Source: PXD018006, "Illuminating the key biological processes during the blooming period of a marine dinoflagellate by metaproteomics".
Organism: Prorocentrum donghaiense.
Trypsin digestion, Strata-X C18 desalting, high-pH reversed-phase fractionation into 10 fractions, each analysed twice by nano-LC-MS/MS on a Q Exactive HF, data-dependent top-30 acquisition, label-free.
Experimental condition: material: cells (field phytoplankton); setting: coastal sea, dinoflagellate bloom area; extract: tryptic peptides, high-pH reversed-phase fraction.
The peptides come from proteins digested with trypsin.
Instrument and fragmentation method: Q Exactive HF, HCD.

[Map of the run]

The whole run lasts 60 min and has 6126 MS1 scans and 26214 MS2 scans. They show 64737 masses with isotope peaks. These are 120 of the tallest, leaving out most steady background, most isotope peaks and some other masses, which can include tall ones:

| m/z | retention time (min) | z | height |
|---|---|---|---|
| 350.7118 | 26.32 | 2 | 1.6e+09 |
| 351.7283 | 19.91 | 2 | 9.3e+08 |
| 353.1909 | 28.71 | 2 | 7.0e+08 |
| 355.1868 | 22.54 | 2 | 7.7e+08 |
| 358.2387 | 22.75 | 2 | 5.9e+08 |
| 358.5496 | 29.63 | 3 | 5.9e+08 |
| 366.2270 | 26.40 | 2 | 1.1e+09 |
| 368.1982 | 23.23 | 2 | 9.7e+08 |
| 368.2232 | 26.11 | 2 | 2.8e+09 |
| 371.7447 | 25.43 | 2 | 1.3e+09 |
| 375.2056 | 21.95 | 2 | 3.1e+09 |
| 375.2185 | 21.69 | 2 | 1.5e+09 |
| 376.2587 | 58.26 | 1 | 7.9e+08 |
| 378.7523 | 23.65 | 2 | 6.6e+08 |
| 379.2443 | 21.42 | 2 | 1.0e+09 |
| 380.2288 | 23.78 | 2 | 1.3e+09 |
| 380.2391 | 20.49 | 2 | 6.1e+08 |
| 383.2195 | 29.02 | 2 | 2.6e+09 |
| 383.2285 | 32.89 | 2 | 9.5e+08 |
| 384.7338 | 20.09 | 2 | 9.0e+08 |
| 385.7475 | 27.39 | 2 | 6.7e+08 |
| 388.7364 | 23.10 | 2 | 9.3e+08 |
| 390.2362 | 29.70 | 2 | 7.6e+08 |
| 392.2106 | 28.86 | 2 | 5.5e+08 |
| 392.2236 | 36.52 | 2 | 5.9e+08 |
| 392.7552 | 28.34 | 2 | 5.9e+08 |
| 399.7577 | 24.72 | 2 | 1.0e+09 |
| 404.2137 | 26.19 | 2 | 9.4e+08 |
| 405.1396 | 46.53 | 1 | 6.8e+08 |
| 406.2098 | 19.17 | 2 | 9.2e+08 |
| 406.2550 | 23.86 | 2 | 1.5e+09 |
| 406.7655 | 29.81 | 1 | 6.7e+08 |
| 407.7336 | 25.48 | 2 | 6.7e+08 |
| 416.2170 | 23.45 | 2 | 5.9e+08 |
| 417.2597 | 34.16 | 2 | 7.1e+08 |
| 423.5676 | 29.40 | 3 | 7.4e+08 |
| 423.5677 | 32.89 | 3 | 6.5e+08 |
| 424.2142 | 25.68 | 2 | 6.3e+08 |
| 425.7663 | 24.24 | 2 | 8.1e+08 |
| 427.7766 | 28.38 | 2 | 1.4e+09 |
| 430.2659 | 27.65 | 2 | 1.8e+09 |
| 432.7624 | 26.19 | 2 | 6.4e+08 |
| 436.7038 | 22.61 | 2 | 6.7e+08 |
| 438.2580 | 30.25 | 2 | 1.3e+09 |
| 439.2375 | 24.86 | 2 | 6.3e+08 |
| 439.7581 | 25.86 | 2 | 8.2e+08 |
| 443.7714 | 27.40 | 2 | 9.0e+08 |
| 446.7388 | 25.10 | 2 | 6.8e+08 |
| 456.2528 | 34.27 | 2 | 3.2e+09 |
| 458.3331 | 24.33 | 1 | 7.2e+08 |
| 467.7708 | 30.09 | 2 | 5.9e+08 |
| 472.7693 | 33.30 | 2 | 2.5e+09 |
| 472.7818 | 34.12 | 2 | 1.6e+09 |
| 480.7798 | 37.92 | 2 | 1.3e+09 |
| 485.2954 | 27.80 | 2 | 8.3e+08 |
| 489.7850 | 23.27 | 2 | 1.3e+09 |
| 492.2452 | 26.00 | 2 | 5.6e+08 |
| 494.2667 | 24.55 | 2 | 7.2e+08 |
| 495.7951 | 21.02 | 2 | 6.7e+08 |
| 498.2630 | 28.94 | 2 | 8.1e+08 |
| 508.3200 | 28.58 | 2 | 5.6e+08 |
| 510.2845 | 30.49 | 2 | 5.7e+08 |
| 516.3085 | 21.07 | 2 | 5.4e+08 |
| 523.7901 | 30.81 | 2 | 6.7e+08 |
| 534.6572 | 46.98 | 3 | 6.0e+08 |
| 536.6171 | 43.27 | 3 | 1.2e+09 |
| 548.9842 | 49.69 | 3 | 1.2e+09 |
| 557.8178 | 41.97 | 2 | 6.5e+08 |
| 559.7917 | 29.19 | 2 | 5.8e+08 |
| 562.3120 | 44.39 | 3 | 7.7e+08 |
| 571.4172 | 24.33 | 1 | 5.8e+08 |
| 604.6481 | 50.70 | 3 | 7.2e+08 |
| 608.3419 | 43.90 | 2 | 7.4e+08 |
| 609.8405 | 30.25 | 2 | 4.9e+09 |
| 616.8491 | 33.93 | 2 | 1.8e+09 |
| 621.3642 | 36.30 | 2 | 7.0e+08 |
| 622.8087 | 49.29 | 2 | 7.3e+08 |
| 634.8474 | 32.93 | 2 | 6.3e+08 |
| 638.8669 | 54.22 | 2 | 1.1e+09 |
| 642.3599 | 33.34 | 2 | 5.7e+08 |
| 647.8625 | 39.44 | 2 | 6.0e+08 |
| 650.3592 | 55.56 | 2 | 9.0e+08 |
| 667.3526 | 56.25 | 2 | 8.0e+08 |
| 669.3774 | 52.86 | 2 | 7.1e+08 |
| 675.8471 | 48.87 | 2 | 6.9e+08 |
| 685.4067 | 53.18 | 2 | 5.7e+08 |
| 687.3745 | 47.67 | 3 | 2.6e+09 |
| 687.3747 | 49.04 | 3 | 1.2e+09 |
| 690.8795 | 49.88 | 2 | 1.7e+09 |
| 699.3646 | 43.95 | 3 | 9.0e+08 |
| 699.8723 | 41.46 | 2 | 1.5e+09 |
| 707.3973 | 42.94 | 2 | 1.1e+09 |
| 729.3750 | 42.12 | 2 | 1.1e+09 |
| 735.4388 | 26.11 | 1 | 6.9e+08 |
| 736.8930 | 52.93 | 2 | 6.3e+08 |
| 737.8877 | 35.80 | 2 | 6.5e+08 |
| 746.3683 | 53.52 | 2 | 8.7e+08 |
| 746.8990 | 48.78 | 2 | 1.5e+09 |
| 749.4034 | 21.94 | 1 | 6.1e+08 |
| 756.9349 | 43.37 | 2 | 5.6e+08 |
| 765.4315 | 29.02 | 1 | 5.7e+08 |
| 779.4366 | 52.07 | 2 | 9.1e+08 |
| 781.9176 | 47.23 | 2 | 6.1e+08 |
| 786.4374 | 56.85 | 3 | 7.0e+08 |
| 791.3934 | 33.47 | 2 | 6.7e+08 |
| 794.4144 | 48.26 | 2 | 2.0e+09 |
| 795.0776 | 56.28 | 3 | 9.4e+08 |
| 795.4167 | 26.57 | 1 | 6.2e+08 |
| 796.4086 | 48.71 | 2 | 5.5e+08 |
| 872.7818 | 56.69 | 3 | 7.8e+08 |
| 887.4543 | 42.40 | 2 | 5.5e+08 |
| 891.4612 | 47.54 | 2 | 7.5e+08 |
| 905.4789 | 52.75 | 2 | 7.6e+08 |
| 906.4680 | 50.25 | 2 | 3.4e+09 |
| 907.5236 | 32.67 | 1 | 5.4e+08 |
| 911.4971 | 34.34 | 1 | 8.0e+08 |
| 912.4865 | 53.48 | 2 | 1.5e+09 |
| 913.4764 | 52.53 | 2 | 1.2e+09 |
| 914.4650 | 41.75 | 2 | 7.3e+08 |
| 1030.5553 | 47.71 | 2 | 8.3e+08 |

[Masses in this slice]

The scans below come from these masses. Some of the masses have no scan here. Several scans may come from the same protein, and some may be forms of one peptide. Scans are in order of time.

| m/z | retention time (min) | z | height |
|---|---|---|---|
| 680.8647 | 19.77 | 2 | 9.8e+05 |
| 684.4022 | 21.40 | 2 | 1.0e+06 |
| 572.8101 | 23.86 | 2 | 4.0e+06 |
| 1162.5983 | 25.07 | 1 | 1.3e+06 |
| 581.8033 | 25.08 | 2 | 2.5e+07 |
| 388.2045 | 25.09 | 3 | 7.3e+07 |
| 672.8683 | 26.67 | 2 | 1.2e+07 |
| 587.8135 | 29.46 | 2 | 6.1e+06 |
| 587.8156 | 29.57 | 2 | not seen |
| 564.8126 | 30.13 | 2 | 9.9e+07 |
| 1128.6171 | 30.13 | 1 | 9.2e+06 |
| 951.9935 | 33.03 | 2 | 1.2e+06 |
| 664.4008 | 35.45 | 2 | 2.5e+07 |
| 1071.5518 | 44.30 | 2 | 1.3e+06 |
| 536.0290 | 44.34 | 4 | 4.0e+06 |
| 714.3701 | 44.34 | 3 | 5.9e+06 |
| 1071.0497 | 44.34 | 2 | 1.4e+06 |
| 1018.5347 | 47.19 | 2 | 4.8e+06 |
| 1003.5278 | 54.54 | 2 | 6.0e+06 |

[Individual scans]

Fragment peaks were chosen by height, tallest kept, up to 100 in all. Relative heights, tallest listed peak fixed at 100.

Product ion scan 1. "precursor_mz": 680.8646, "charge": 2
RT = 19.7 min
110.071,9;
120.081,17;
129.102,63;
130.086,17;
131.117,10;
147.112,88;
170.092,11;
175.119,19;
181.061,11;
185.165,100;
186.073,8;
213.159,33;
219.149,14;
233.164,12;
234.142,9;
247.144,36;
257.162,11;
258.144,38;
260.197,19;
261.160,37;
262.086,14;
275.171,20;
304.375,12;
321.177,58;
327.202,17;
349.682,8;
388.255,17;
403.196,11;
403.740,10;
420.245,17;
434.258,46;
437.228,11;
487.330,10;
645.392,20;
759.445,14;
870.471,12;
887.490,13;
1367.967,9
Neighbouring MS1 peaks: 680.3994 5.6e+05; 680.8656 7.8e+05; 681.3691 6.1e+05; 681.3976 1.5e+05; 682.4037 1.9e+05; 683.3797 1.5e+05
Sequences that fit:
* LVNM[+15.9949]QNGTVLQK - 99%
Source protein: Uncharacterized protein (PCOR1329_LOCUS8876, A0ABN9Q7Z7, Prorocentrum cordatum)
Peak annotations: y1-H2O at 129.102; y1-NH3 at 130.086; y1 at 147.112; a2 at 185.165; b2 at 213.159; y2-H2O at 257.162; y2-NH3 at 258.144; int(NM[+15.9949]) at 262.086; y2 at 275.171; b3 at 327.202; y3 at 388.255; y6 at 645.392; y8-NH3 at 870.471; y8 at 887.490

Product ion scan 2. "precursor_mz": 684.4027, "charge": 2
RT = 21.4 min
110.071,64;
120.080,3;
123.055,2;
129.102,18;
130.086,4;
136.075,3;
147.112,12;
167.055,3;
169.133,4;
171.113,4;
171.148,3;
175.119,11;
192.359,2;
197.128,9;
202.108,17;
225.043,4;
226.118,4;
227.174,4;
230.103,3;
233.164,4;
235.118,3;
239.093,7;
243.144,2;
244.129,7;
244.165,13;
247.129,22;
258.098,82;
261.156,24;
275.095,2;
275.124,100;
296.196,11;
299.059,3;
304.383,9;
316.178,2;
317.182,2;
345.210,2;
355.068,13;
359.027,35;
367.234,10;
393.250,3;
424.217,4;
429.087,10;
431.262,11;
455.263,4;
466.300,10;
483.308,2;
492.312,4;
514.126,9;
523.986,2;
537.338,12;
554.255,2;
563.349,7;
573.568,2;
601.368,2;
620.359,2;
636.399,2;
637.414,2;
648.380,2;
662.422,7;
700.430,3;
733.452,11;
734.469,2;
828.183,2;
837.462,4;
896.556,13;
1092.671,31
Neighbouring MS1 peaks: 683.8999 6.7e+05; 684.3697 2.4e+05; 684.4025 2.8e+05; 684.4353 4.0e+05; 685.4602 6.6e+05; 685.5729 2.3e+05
Sequences that fit:
* HHPVPVVAVAVNK at M+1 - 99%
Source protein: Uncharacterized protein (PCOR1329_LOCUS8876, A0ABN9Q7Z7, Prorocentrum cordatum)
Peak annotations: imm(H) at 110.071; y1-H2O at 129.102; y1-NH3 at 130.086; y1 at 147.112; int(PV-CO) at 169.133; int(VA) at 171.113; int(PV) at 197.128; int(HP) at 235.118; y2-H2O at 243.144; y2-NH3 at 244.129; a2 at 247.129; y2 at 261.156; b2 at 275.124; int(VPV) at 296.196; int(PVVA) at 367.234; int(PVPV) at 393.250; y4 at 431.262; int(PVVAV) at 466.300; int(PVVAVA) at 537.338; int(PVPVVA) at 563.349; y6 at 601.368; y7 at 700.430; b8 at 837.462; y9 at 896.556; y11 at 1092.671

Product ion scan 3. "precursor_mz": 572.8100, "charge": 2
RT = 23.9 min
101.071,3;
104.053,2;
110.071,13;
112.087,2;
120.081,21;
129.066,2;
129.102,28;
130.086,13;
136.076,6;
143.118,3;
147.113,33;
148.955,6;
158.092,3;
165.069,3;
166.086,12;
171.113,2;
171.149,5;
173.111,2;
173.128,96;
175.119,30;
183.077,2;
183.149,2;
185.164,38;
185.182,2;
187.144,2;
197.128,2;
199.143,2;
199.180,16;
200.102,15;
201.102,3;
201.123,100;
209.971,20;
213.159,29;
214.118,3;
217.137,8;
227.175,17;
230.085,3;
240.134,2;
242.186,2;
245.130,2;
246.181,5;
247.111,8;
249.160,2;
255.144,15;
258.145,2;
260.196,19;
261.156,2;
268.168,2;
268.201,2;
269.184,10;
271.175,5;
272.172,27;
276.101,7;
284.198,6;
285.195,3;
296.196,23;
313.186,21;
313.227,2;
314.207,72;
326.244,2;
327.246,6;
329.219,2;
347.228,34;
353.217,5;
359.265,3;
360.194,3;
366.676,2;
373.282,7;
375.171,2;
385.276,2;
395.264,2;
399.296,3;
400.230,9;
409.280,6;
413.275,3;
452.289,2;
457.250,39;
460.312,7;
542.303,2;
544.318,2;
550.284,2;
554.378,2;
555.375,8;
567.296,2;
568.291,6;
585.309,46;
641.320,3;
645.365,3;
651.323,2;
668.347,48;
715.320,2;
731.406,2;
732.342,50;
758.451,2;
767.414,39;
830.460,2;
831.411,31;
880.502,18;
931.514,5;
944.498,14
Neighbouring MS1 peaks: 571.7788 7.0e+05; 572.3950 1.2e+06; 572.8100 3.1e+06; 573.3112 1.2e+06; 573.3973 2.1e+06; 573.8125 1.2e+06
Sequences that fit:
* SLLVM[+15.9949]QGGAPR - 99%
Source protein: EF-hand domain-containing protein (PCOR1329_LOCUS76909, A0ABN9XMU2, Prorocentrum cordatum)
Peak annotations: imm(Q) at 101.071; imm(M) at 104.053; imm(R-NH3) at 112.087; int(GA) at 129.066; y1-NH3 at 158.092; a2 at 173.128; y1 at 175.119; int(LV-CO) at 185.164; int(LL-CO) at 199.180; b2 at 201.123; int(LV) at 213.159; int(LL) at 227.175; int(VM[+15.9949]) at 247.111; y2-NH3 at 255.144; y2 at 272.172; int(M[+15.9949]Q) at 276.101; b3-H2O at 296.196; b3 at 314.207; int(LLV) at 326.244; int(LVM[+15.9949]) at 360.194; y7++ at 366.676; int(VM[+15.9949]Q) at 375.171; b4-H2O at 395.264; y4 at 400.230; b4 at 413.275; y5 at 457.250; b5-H2O at 542.303; y6 at 585.309; y7-CH4SO at 668.347; y7-NH3 at 715.320; y7 at 732.342; y8-CH4SO at 767.414; y8 at 831.411; y9-CH4SO at 880.502; y9 at 944.498

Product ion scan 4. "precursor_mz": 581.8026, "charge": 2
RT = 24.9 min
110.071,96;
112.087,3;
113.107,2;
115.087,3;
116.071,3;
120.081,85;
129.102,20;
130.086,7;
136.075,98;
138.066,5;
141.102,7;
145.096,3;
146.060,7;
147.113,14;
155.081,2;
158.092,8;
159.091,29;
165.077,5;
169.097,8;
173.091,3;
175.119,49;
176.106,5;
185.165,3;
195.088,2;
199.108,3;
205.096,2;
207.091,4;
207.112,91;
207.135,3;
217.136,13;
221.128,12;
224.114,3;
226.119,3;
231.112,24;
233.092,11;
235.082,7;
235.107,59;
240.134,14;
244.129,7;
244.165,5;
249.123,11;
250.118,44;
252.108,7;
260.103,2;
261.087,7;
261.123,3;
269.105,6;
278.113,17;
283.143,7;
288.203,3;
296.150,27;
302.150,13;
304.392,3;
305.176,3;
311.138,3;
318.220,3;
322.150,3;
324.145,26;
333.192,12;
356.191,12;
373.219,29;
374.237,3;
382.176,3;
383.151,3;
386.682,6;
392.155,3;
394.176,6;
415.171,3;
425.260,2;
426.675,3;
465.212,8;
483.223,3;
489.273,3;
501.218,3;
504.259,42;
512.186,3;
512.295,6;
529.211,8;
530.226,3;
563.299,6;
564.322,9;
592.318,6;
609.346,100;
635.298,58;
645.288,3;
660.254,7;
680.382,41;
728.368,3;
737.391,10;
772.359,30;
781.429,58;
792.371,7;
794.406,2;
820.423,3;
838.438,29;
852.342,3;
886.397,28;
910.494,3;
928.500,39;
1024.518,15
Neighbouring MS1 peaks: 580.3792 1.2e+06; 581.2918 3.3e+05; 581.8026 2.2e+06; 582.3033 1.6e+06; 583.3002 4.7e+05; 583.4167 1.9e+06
Sequences that fit:
* AYFTAPSHIR - 99%
Source protein: KOW domain-containing protein (PCOR1329_LOCUS73582, A0ABN9X8L5, Prorocentrum cordatum)
Peak annotations: imm(H) at 110.071; imm(R-NH3) at 112.087; imm(F) at 120.081; imm(Y) at 136.075; int(AP-CO) at 141.102; int(TA-CO) at 145.096; int(TA-H2O) at 155.081; y1-NH3 at 158.092; int(AP) at 169.097; int(TA) at 173.091; y1 at 175.119; a2 at 207.112; int(FT-CO) at 221.128; int(FT-H2O) at 231.112; b2 at 235.107; int(FT) at 249.123; int(YF-CO) at 283.143; y2 at 288.203; y5++ at 305.176; int(YF) at 311.138; int(PSH) at 322.150; b3 at 382.176; y3 at 425.260; b4-H2O at 465.212; b4 at 483.223; y4 at 512.295; y5-NH3 at 592.318; y5 at 609.346; y6 at 680.382; y7 at 781.429; y8-H2O at 910.494; y8 at 928.500

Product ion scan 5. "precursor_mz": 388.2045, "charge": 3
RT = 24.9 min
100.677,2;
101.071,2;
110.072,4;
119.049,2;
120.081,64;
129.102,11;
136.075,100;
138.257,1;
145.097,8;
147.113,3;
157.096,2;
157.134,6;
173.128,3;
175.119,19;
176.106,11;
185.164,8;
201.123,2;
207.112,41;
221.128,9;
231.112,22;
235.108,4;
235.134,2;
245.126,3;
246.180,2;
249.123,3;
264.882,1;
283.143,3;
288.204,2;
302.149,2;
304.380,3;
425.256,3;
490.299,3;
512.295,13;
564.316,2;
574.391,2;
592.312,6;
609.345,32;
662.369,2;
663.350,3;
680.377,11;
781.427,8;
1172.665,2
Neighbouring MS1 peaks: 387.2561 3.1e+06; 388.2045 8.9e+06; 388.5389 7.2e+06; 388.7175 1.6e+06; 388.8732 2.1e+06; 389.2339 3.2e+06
The same neutral mass as scan 4, at another charge and at about the same time. Shared peaks include that scan's b2, y1, y2, y3, y4, y5, y6 and y7.
Sequences that fit:
* AYFTAPSHIR - 99%
Source protein: KOW domain-containing protein (PCOR1329_LOCUS73582, A0ABN9X8L5, Prorocentrum cordatum)
Peak annotations: imm(H) at 110.072; imm(F) at 120.081; imm(Y) at 136.075; y1 at 175.119; a2 at 207.112; int(FT-CO) at 221.128; int(FT-H2O) at 231.112; b2 at 235.108; int(FT) at 249.123; y2 at 288.204; y3 at 425.256; y4 at 512.295; y5-NH3 at 592.312; y5 at 609.345; y6-H2O at 662.369; y6-NH3 at 663.350; y6 at 680.377; y7 at 781.427

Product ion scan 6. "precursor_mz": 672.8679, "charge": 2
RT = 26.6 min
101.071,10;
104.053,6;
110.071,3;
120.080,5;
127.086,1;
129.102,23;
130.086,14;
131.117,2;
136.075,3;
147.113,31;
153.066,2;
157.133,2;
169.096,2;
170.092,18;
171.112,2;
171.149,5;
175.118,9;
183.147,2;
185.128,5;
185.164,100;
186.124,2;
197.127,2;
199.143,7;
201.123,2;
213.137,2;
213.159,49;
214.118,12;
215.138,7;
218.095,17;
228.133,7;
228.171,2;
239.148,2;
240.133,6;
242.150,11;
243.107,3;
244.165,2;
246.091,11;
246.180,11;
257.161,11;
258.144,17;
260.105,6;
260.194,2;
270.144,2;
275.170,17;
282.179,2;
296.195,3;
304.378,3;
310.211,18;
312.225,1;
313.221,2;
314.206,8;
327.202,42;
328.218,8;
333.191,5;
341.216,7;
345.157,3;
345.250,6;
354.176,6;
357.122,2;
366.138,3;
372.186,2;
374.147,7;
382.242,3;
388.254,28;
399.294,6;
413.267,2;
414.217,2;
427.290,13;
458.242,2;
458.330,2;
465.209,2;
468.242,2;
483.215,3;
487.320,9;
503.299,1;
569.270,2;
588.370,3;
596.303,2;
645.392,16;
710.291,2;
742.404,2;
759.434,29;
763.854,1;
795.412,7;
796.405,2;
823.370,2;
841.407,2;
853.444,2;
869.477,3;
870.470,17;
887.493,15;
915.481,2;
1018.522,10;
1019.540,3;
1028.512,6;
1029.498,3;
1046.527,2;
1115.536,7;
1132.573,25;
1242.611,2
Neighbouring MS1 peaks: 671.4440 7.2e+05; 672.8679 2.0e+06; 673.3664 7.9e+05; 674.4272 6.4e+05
Relative to scan 1, this peptide measures about 15.99 Da lighter. The peaks in common include that scan's b2, b3, y1, y2, y3, y6 and y8.
Sequences that fit:
* LVNMQNGTVLQK - 99%
Source protein: Uncharacterized protein (PCOR1329_LOCUS8876, A0ABN9Q7Z7, Prorocentrum cordatum)
Peak annotations: imm(Q) at 101.071; imm(M) at 104.053; y1-H2O at 129.102; y1-NH3 at 130.086; y1 at 147.113; a2 at 185.164; int(VN-CO) at 186.124; int(TV) at 201.123; b2 at 213.159; int(VN) at 214.118; int(NM-CO) at 218.095; int(LQ) at 242.150; int(QN) at 243.107; int(NM) at 246.091; y2-H2O at 257.161; y2-NH3 at 258.144; int(MQ) at 260.105; y2 at 275.170; int(TVL-H2O) at 296.195; int(TVL) at 314.206; b3 at 327.202; int(VLQ) at 341.216; int(VNM) at 345.157; int(NGTV) at 372.186; int(NMQ) at 374.147; y3 at 388.254; b4 at 458.242; y4 at 487.320; b5-NH3 at 569.270; y5 at 588.370; y6 at 645.392; y7-NH3 at 742.404; y7 at 759.434; y8-H2O at 869.477; y8-NH3 at 870.470; y8 at 887.493; y10 at 1132.573

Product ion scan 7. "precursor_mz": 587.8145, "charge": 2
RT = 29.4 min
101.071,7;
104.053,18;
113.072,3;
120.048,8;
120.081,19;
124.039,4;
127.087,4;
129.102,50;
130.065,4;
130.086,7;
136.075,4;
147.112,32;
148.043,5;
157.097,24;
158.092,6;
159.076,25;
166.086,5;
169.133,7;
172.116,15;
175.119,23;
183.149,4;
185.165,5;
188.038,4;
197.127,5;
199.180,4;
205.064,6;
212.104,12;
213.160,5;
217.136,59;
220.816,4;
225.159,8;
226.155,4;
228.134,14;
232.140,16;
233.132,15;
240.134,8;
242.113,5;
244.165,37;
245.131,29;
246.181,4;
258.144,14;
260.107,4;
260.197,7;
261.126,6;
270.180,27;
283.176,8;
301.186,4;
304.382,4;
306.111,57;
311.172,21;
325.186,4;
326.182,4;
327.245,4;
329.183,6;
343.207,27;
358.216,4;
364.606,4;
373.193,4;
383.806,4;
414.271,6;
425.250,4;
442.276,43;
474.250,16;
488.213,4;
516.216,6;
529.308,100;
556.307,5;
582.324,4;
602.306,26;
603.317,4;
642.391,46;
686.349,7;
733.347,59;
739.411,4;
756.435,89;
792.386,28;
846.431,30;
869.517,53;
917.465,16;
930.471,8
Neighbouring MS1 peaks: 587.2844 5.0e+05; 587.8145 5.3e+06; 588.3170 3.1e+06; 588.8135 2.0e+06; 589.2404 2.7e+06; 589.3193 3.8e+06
Sequences that fit:
* TGM[+15.9949]INISPIGR - 99%
Source protein: Phosphomannomutase (PCOR1329_LOCUS83567, A0ABN9Y8Q8, Prorocentrum cordatum)
Peak annotations: imm(M) at 104.053; y1-NH3 at 158.092; b2 at 159.076; y1 at 175.119; int(GM[+15.9949]) at 205.064; int(IN) at 228.134; y2 at 232.140; int(M[+15.9949]I-CO) at 233.132; b3-CH4SO at 242.113; int(M[+15.9949]I) at 261.126; b3 at 306.111; y4-NH3 at 425.250; y4 at 442.276; b5-NH3 at 516.216; y5 at 529.308; b6-CH4SO at 582.324; y6 at 642.391; b7 at 733.347; y7-NH3 at 739.411; y7 at 756.435; y8 at 869.517

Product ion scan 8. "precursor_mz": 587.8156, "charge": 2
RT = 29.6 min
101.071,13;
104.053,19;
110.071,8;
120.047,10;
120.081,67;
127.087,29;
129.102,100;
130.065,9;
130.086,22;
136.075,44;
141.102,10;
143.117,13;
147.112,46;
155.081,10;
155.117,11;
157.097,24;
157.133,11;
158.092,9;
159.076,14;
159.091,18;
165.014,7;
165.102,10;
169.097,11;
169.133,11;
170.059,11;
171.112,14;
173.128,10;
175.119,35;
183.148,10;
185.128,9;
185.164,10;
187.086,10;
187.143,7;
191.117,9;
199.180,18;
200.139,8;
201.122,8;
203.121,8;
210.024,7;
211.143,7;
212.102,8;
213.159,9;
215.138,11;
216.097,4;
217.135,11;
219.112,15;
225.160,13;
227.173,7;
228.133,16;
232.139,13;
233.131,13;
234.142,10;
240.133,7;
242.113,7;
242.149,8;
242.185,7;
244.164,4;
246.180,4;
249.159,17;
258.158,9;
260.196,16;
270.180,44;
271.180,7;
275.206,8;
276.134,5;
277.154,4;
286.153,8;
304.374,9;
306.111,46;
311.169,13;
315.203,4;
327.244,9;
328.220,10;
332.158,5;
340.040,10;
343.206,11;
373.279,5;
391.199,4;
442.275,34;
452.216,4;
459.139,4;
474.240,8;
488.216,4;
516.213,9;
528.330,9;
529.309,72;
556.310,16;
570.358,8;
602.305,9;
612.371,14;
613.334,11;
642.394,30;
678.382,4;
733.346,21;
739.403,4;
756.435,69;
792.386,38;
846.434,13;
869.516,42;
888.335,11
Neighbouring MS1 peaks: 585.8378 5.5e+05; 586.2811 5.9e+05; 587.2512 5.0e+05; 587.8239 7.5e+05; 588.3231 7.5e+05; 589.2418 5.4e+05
The same precursor as scan 7 and at about the same time. Recurring here: that scan's b7, y1, y2, y4, y5, y6, y7 and y8.
Sequences that fit:
* TGM[+15.9949]INISPIGR - 99%
Source protein: Phosphomannomutase (PCOR1329_LOCUS83567, A0ABN9Y8Q8, Prorocentrum cordatum)
Peak annotations: imm(M) at 104.053; y1-NH3 at 158.092; b2 at 159.076; y1 at 175.119; y2 at 232.139; b3-CH4SO at 242.113; b3 at 306.111; y4 at 442.275; b5-NH3 at 516.213; y5 at 529.309; y6 at 642.394; b7 at 733.346; y7-NH3 at 739.403; y7 at 756.435; y8 at 869.516

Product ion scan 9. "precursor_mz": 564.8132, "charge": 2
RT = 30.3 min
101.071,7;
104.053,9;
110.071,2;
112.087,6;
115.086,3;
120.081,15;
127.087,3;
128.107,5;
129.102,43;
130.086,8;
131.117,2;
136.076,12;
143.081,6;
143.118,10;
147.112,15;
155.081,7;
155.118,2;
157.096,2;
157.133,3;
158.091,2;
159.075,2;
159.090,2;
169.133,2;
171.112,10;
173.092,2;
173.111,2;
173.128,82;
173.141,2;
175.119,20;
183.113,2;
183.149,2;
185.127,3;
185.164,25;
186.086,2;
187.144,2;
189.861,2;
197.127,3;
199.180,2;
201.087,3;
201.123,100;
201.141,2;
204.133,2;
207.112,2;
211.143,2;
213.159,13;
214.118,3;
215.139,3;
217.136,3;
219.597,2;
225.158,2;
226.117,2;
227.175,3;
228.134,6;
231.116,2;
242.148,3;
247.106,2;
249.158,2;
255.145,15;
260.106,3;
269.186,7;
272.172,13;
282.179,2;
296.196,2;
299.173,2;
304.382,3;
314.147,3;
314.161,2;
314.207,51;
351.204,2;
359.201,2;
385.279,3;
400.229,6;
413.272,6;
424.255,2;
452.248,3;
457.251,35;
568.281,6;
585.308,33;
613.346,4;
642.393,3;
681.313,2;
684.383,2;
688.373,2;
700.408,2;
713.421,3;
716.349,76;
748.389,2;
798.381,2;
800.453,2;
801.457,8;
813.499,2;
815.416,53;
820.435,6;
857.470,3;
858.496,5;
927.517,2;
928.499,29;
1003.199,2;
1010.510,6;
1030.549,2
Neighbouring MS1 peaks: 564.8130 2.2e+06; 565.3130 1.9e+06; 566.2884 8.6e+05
Compared with scan 3, the neutral mass is about 15.99 Da lighter. The peaks in common include scan 3's b2, b3, b4, y1, y2, y4, y5 and y6. Moved by the same mass: that scan's y7 to 716.349, y8 to 815.416, y9 to 928.499.
Sequences that fit:
* SLLVMQGGAPR - 99%
Source protein: EF-hand domain-containing protein (PCOR1329_LOCUS76909, A0ABN9XMU2, Prorocentrum cordatum)
Peak annotations: imm(Q) at 101.071; imm(M) at 104.053; imm(R-NH3) at 112.087; y1-NH3 at 158.091; a2 at 173.128; y1 at 175.119; b2-H2O at 183.113; int(LV-CO) at 185.164; int(QG) at 186.086; int(LL-CO) at 199.180; b2 at 201.123; int(LV) at 213.159; int(GAP) at 226.117; int(LL) at 227.175; int(VM) at 231.116; y2-NH3 at 255.145; int(MQ) at 260.106; y2 at 272.172; b3-H2O at 296.196; int(QGGA) at 314.147; b3 at 314.207; a4 at 385.279; y4 at 400.229; b4 at 413.272; y5 at 457.251; y6-NH3 at 568.281; y6 at 585.308; y7 at 716.349; y8 at 815.416; y9 at 928.499

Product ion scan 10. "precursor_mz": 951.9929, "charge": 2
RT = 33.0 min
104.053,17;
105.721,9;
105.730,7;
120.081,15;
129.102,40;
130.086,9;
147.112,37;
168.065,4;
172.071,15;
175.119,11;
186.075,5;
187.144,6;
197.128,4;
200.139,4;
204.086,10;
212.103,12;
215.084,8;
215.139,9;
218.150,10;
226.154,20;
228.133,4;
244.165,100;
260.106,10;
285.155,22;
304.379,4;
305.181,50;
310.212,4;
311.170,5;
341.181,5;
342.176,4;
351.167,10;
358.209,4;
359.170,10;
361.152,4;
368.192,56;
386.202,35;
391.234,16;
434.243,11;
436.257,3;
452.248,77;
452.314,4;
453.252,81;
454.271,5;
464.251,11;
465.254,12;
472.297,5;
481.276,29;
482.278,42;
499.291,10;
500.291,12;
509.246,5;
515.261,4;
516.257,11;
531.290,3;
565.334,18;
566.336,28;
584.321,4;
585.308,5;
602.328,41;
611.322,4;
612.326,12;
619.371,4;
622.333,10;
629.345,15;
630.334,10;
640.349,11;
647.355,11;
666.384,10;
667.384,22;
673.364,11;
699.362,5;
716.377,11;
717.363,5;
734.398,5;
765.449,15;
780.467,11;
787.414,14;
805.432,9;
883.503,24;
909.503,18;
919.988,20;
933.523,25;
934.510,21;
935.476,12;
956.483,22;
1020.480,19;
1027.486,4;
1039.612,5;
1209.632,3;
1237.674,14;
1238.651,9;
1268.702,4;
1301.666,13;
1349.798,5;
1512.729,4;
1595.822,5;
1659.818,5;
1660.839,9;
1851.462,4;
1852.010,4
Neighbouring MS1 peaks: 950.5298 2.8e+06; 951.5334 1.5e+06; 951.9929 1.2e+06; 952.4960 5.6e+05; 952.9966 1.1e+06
Sequences that fit:
* GAMTE[+14.0157]GGM[+15.9949]IK[+14.0157]PIAPNFPK - 35%
Source protein: Uncharacterized protein (PCOR1329_LOCUS1605, A0ABN9PG85, Prorocentrum cordatum), if the peptide is right
Peak annotations: imm(M) at 104.053; imm(F) at 120.081; y1-H2O at 129.102; y1-NH3 at 130.086; y1 at 147.112; y2-H2O at 226.154; y2 at 244.165; b3 at 260.106; int(PNF) at 359.170; b4 at 361.152; y3 at 391.234; int(M[+15.9949]IK[+14.0157]P) at 500.291; y5-NH3 at 585.308; y5 at 602.328; y6 at 673.364; y8 at 883.503; p-CH4SO++ at 919.988; b10-CH4SO at 956.483; b10 at 1020.480; y11-NH3 at 1268.702; b13 at 1301.666; b16-CH4SO at 1595.822; b16 at 1659.818

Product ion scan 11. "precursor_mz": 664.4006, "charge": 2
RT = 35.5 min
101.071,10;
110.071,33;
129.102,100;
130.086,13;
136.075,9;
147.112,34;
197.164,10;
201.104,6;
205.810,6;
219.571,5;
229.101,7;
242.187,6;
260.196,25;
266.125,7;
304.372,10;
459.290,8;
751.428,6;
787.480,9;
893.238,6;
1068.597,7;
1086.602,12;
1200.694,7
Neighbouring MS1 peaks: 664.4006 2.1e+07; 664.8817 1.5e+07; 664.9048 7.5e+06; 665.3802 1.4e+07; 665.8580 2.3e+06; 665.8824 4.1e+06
Sequences that fit:
* KLGLENTIAQLK - 90%
Source protein: Uncharacterized protein (PCOR1329_LOCUS68470, A0ABN9WLF2, Prorocentrum cordatum)
Peak annotations: imm(Q) at 101.071; y1-H2O at 129.102; y1-NH3 at 130.086; y1 at 147.112; b2 at 242.187; y2 at 260.196; y4 at 459.290; y7 at 787.480; b10 at 1068.597; y10 at 1086.602

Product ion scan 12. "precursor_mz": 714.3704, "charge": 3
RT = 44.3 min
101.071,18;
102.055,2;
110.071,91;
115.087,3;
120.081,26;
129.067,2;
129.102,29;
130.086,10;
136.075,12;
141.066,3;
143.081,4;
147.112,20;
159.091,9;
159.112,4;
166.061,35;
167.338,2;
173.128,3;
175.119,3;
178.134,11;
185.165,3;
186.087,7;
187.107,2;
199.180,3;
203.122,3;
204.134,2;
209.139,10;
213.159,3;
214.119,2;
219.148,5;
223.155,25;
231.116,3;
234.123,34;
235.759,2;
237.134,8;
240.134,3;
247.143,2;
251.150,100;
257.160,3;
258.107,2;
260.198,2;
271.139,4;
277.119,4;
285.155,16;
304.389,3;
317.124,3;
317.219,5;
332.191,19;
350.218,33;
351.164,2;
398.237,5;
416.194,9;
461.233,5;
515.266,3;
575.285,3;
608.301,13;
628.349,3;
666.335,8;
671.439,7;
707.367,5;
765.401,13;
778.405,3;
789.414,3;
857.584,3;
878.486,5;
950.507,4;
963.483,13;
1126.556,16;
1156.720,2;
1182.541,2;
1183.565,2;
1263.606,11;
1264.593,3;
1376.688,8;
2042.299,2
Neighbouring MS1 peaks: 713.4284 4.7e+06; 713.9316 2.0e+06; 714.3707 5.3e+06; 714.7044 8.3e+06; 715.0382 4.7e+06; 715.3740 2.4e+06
Sequences that fit:
* LHVMANVLHYGQAVFEGQK - 99%
Source protein: Branched-chain-amino-acid transaminase (PCOR1329_LOCUS11656, A0ABN9QG74, Prorocentrum cordatum)
Peak annotations: imm(Q) at 101.071; imm(E) at 102.055; imm(H) at 110.071; imm(F) at 120.081; y1-H2O at 129.102; y1-NH3 at 130.086; imm(Y) at 136.075; y1 at 147.112; int(VL-CO) at 185.165; int(AN) at 186.087; int(VM-CO) at 203.122; int(HV-CO) at 209.139; int(VL) at 213.159; int(NV) at 214.119; int(VF-CO) at 219.148; a2 at 223.155; int(VM) at 231.116; int(HV) at 237.134; int(VF) at 247.143; b2 at 251.150; y2-H2O at 257.160; int(ANV) at 285.155; int(MAN) at 317.124; y3 at 332.191; b3 at 350.218; int(ANVL) at 398.237; int(VMAN) at 416.194; y4 at 461.233; y5 at 608.301; b6 at 666.335; y6 at 707.367; b7 at 765.401; y7 at 778.405; b8 at 878.486; y9 at 963.483; y10 at 1126.556; y11 at 1263.606; y12 at 1376.688

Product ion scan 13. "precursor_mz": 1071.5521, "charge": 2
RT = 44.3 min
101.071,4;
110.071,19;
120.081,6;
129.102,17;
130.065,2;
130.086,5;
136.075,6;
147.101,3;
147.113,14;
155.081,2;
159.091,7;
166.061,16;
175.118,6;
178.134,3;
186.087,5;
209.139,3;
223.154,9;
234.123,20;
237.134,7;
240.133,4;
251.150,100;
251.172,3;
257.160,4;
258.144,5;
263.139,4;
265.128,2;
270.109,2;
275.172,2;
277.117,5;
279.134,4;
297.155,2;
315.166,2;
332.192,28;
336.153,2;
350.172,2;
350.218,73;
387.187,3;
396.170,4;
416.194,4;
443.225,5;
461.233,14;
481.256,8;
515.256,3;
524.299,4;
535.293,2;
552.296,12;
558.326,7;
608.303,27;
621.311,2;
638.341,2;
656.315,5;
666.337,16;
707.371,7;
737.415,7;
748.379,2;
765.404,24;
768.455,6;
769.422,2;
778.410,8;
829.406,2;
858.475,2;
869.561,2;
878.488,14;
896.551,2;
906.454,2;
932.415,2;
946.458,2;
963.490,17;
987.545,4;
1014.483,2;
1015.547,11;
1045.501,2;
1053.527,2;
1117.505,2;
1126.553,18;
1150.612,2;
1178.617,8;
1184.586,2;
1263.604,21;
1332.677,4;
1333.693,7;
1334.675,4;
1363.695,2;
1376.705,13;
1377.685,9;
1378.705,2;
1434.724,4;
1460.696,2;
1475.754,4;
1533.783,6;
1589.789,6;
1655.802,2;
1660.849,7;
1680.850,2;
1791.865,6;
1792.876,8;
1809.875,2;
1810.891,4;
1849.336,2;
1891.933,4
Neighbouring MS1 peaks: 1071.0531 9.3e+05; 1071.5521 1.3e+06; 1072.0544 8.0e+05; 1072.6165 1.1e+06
Sequences that fit:
* LHVMANVLHYGQAVFEGQK at M+1 - 99%
Source protein: Branched-chain-amino-acid transaminase (PCOR1329_LOCUS11656, A0ABN9QG74, Prorocentrum cordatum)
Peak annotations: imm(Q) at 101.071; imm(H) at 110.071; imm(F) at 120.081; y1-H2O at 129.102; y1-NH3 at 130.086; imm(Y) at 136.075; y1 at 147.113; int(AN) at 186.087; int(HV-CO) at 209.139; a2 at 223.154; int(HV) at 237.134; b2 at 251.150; y2-H2O at 257.160; y2-NH3 at 258.144; y2 at 275.172; int(FE) at 277.117; y3-NH3 at 315.166; y3 at 332.192; b3 at 350.218; int(VMAN) at 416.194; y4-H2O at 443.225; y4 at 461.233; b4 at 481.256; a5 at 524.299; b5 at 552.296; y5 at 608.303; a6 at 638.341; b6 at 666.337; y6 at 707.371; a7 at 737.415; b7-NH3 at 748.379; b7 at 765.404; y7 at 778.410; b8 at 878.488; y8 at 906.454; y9-NH3 at 946.458; y9 at 963.490; b9 at 1015.547; y10 at 1126.553; a10 at 1150.612; b10 at 1178.617; y11 at 1263.604; b12 at 1363.695; y12 at 1376.705; b13 at 1434.724; y13 at 1475.754; b14 at 1533.783; y14 at 1589.789; y15 at 1660.849; b15 at 1680.850; y16 at 1791.865; b16-NH3 at 1792.876; b16 at 1809.875; b16 isotope at 1810.891

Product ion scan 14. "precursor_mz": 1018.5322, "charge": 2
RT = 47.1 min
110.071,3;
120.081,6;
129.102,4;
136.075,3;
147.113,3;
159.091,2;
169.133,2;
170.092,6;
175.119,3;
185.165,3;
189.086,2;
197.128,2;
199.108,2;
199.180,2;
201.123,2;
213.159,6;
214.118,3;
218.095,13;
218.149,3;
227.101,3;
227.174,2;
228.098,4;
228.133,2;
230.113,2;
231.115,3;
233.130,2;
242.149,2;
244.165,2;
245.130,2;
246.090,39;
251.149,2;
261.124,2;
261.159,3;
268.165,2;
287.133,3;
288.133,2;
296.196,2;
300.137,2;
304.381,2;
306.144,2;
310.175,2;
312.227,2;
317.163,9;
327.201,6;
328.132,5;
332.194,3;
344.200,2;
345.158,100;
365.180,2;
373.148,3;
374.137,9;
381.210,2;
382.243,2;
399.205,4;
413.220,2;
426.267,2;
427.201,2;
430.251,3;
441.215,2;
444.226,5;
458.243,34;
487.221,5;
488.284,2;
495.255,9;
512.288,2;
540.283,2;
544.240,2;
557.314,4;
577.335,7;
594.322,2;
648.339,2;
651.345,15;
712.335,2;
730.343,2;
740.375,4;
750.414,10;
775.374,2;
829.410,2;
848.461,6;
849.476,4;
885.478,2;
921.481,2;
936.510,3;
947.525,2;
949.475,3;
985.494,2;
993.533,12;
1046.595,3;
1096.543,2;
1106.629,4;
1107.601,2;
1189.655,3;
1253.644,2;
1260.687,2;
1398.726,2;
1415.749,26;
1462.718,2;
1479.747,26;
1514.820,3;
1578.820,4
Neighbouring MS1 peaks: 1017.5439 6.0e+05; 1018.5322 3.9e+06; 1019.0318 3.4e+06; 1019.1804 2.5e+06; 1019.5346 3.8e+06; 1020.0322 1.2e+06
Sequences that fit: unassigned

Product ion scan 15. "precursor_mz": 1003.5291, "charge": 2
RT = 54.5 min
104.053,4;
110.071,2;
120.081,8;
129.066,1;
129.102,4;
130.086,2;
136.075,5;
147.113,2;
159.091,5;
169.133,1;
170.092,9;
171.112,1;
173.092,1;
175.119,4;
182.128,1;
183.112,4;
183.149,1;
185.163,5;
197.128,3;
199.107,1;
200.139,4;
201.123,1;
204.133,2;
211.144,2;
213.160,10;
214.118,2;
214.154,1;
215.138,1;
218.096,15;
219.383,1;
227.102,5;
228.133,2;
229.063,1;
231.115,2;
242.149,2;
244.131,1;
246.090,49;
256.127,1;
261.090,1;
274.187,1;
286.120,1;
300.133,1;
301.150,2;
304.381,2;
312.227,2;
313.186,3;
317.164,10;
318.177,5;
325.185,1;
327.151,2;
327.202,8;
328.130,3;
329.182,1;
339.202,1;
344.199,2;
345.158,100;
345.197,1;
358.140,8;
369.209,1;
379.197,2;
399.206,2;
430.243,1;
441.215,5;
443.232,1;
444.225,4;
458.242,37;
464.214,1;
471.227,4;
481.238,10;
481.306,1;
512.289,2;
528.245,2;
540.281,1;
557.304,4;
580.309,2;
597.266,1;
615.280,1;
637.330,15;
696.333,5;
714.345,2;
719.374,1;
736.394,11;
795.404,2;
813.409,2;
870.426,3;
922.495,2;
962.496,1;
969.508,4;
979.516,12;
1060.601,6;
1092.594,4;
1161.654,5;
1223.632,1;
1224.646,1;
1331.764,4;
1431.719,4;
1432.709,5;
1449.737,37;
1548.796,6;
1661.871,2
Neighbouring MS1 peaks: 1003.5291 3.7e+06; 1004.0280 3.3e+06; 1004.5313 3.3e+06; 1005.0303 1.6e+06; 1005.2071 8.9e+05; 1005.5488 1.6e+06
Sequences that fit:
* NMVIVPEMIGSVVGVYNGK - 99%
Source protein: 40S ribosomal protein S15 (PCOR1329_LOCUS34624, A0ABN9T1U1, Prorocentrum cordatum)
Peak annotations: imm(M) at 104.053; y1-H2O at 129.102; y1-NH3 at 130.086; imm(Y) at 136.075; y1 at 147.113; int(VP-CO) at 169.133; int(IG) at 171.112; int(VI-CO) at 185.163; int(VP) at 197.128; int(PE-CO) at 199.107; y2 at 204.133; int(VI) at 213.160; a2 at 218.096; int(PE) at 227.102; b2-NH3 at 229.063; int(MV) at 231.115; b2 at 246.090; int(EM) at 261.090; y3-NH3 at 301.150; int(VIV) at 312.227; a3 at 317.164; y3 at 318.177; b3-H2O at 327.151; b3-NH3 at 328.130; int(MVI) at 344.199; b3 at 345.158; int(PEM) at 358.140; a4 at 430.243; b4-NH3 at 441.215; b4 at 458.242; y4-NH3 at 464.214; int(PEMI) at 471.227; y4 at 481.238; int(PEMIG) at 528.245; b5-NH3 at 540.281; b5 at 557.304; y5 at 580.309; int(PEMIGS) at 615.280; y6 at 637.330; y7-NH3 at 719.374; y7 at 736.394; y9 at 922.495; y10-NH3 at 962.496; y10 at 979.516; y11 at 1092.594; y12 at 1223.632; y14-H2O at 1431.719; y14-NH3 at 1432.709; y14 at 1449.737; y15 at 1548.796; y16 at 1661.871

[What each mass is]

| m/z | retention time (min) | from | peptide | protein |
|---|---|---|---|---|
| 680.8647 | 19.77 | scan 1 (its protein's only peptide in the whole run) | LVNM[+15.9949]QNGTVLQK | Uncharacterized protein (A0ABN9Q7Z7) (rests on one peptide) |
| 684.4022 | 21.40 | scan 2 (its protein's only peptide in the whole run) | HHPVPVVAVAVNK at M+1 | Uncharacterized protein (A0ABN9Q7Z7) (rests on one peptide) |
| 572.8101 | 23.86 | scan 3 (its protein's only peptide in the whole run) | SLLVM[+15.9949]QGGAPR | EF-hand domain-containing protein (A0ABN9XMU2) (rests on one peptide) |
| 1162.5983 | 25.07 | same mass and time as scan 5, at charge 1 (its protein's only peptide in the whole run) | AYFTAPSHIR | KOW domain-containing protein (A0ABN9X8L5) (rests on one peptide) |
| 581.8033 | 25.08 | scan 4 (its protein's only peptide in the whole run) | AYFTAPSHIR | KOW domain-containing protein (A0ABN9X8L5) (rests on one peptide) |
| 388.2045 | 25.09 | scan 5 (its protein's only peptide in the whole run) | AYFTAPSHIR | KOW domain-containing protein (A0ABN9X8L5) (rests on one peptide) |
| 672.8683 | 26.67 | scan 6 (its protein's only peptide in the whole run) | LVNMQNGTVLQK | Uncharacterized protein (A0ABN9Q7Z7) (rests on one peptide) |
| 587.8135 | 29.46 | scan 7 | TGM[+15.9949]INISPIGR | Phosphomannomutase (A0ABN9Y8Q8) |
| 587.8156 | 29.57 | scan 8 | TGM[+15.9949]INISPIGR | Phosphomannomutase (A0ABN9Y8Q8) |
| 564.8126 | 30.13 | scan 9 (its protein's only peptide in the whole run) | SLLVMQGGAPR | EF-hand domain-containing protein (A0ABN9XMU2) (rests on one peptide) |
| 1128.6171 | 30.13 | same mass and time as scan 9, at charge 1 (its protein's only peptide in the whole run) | SLLVMQGGAPR | EF-hand domain-containing protein (A0ABN9XMU2) (rests on one peptide) |
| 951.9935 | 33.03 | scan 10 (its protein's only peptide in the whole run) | GAMTE[+14.0157]GGM[+15.9949]IK[+14.0157]PIAPNFPK (only a guess) | Uncharacterized protein (A0ABN9PG85), if the peptide is right (rests on one peptide) |
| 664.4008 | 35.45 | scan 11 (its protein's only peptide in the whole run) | KLGLENTIAQLK | Uncharacterized protein (A0ABN9WLF2) (rests on one peptide) |
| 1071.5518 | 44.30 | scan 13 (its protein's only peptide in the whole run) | LHVMANVLHYGQAVFEGQK at M+1 | Branched-chain-amino-acid transaminase (A0ABN9QG74) (rests on one peptide) |
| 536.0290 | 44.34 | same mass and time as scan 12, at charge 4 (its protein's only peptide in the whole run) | LHVMANVLHYGQAVFEGQK | Branched-chain-amino-acid transaminase (A0ABN9QG74) (rests on one peptide) |
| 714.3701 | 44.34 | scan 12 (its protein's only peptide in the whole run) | LHVMANVLHYGQAVFEGQK | Branched-chain-amino-acid transaminase (A0ABN9QG74) (rests on one peptide) |
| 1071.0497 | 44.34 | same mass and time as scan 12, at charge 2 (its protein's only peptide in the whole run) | LHVMANVLHYGQAVFEGQK | Branched-chain-amino-acid transaminase (A0ABN9QG74) (rests on one peptide) |
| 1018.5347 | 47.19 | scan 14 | unassigned | - |
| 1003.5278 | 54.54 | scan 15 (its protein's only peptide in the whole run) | NMVIVPEMIGSVVGVYNGK | 40S ribosomal protein S15 (A0ABN9T1U1) (rests on one peptide) |

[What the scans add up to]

- Scans 1, 2 and 6: 2 peptides of Uncharacterized protein (PCOR1329_LOCUS8876, A0ABN9Q7Z7, Prorocentrum cordatum). These scans cover residues 112-123 and 270-282 of its 304 residues.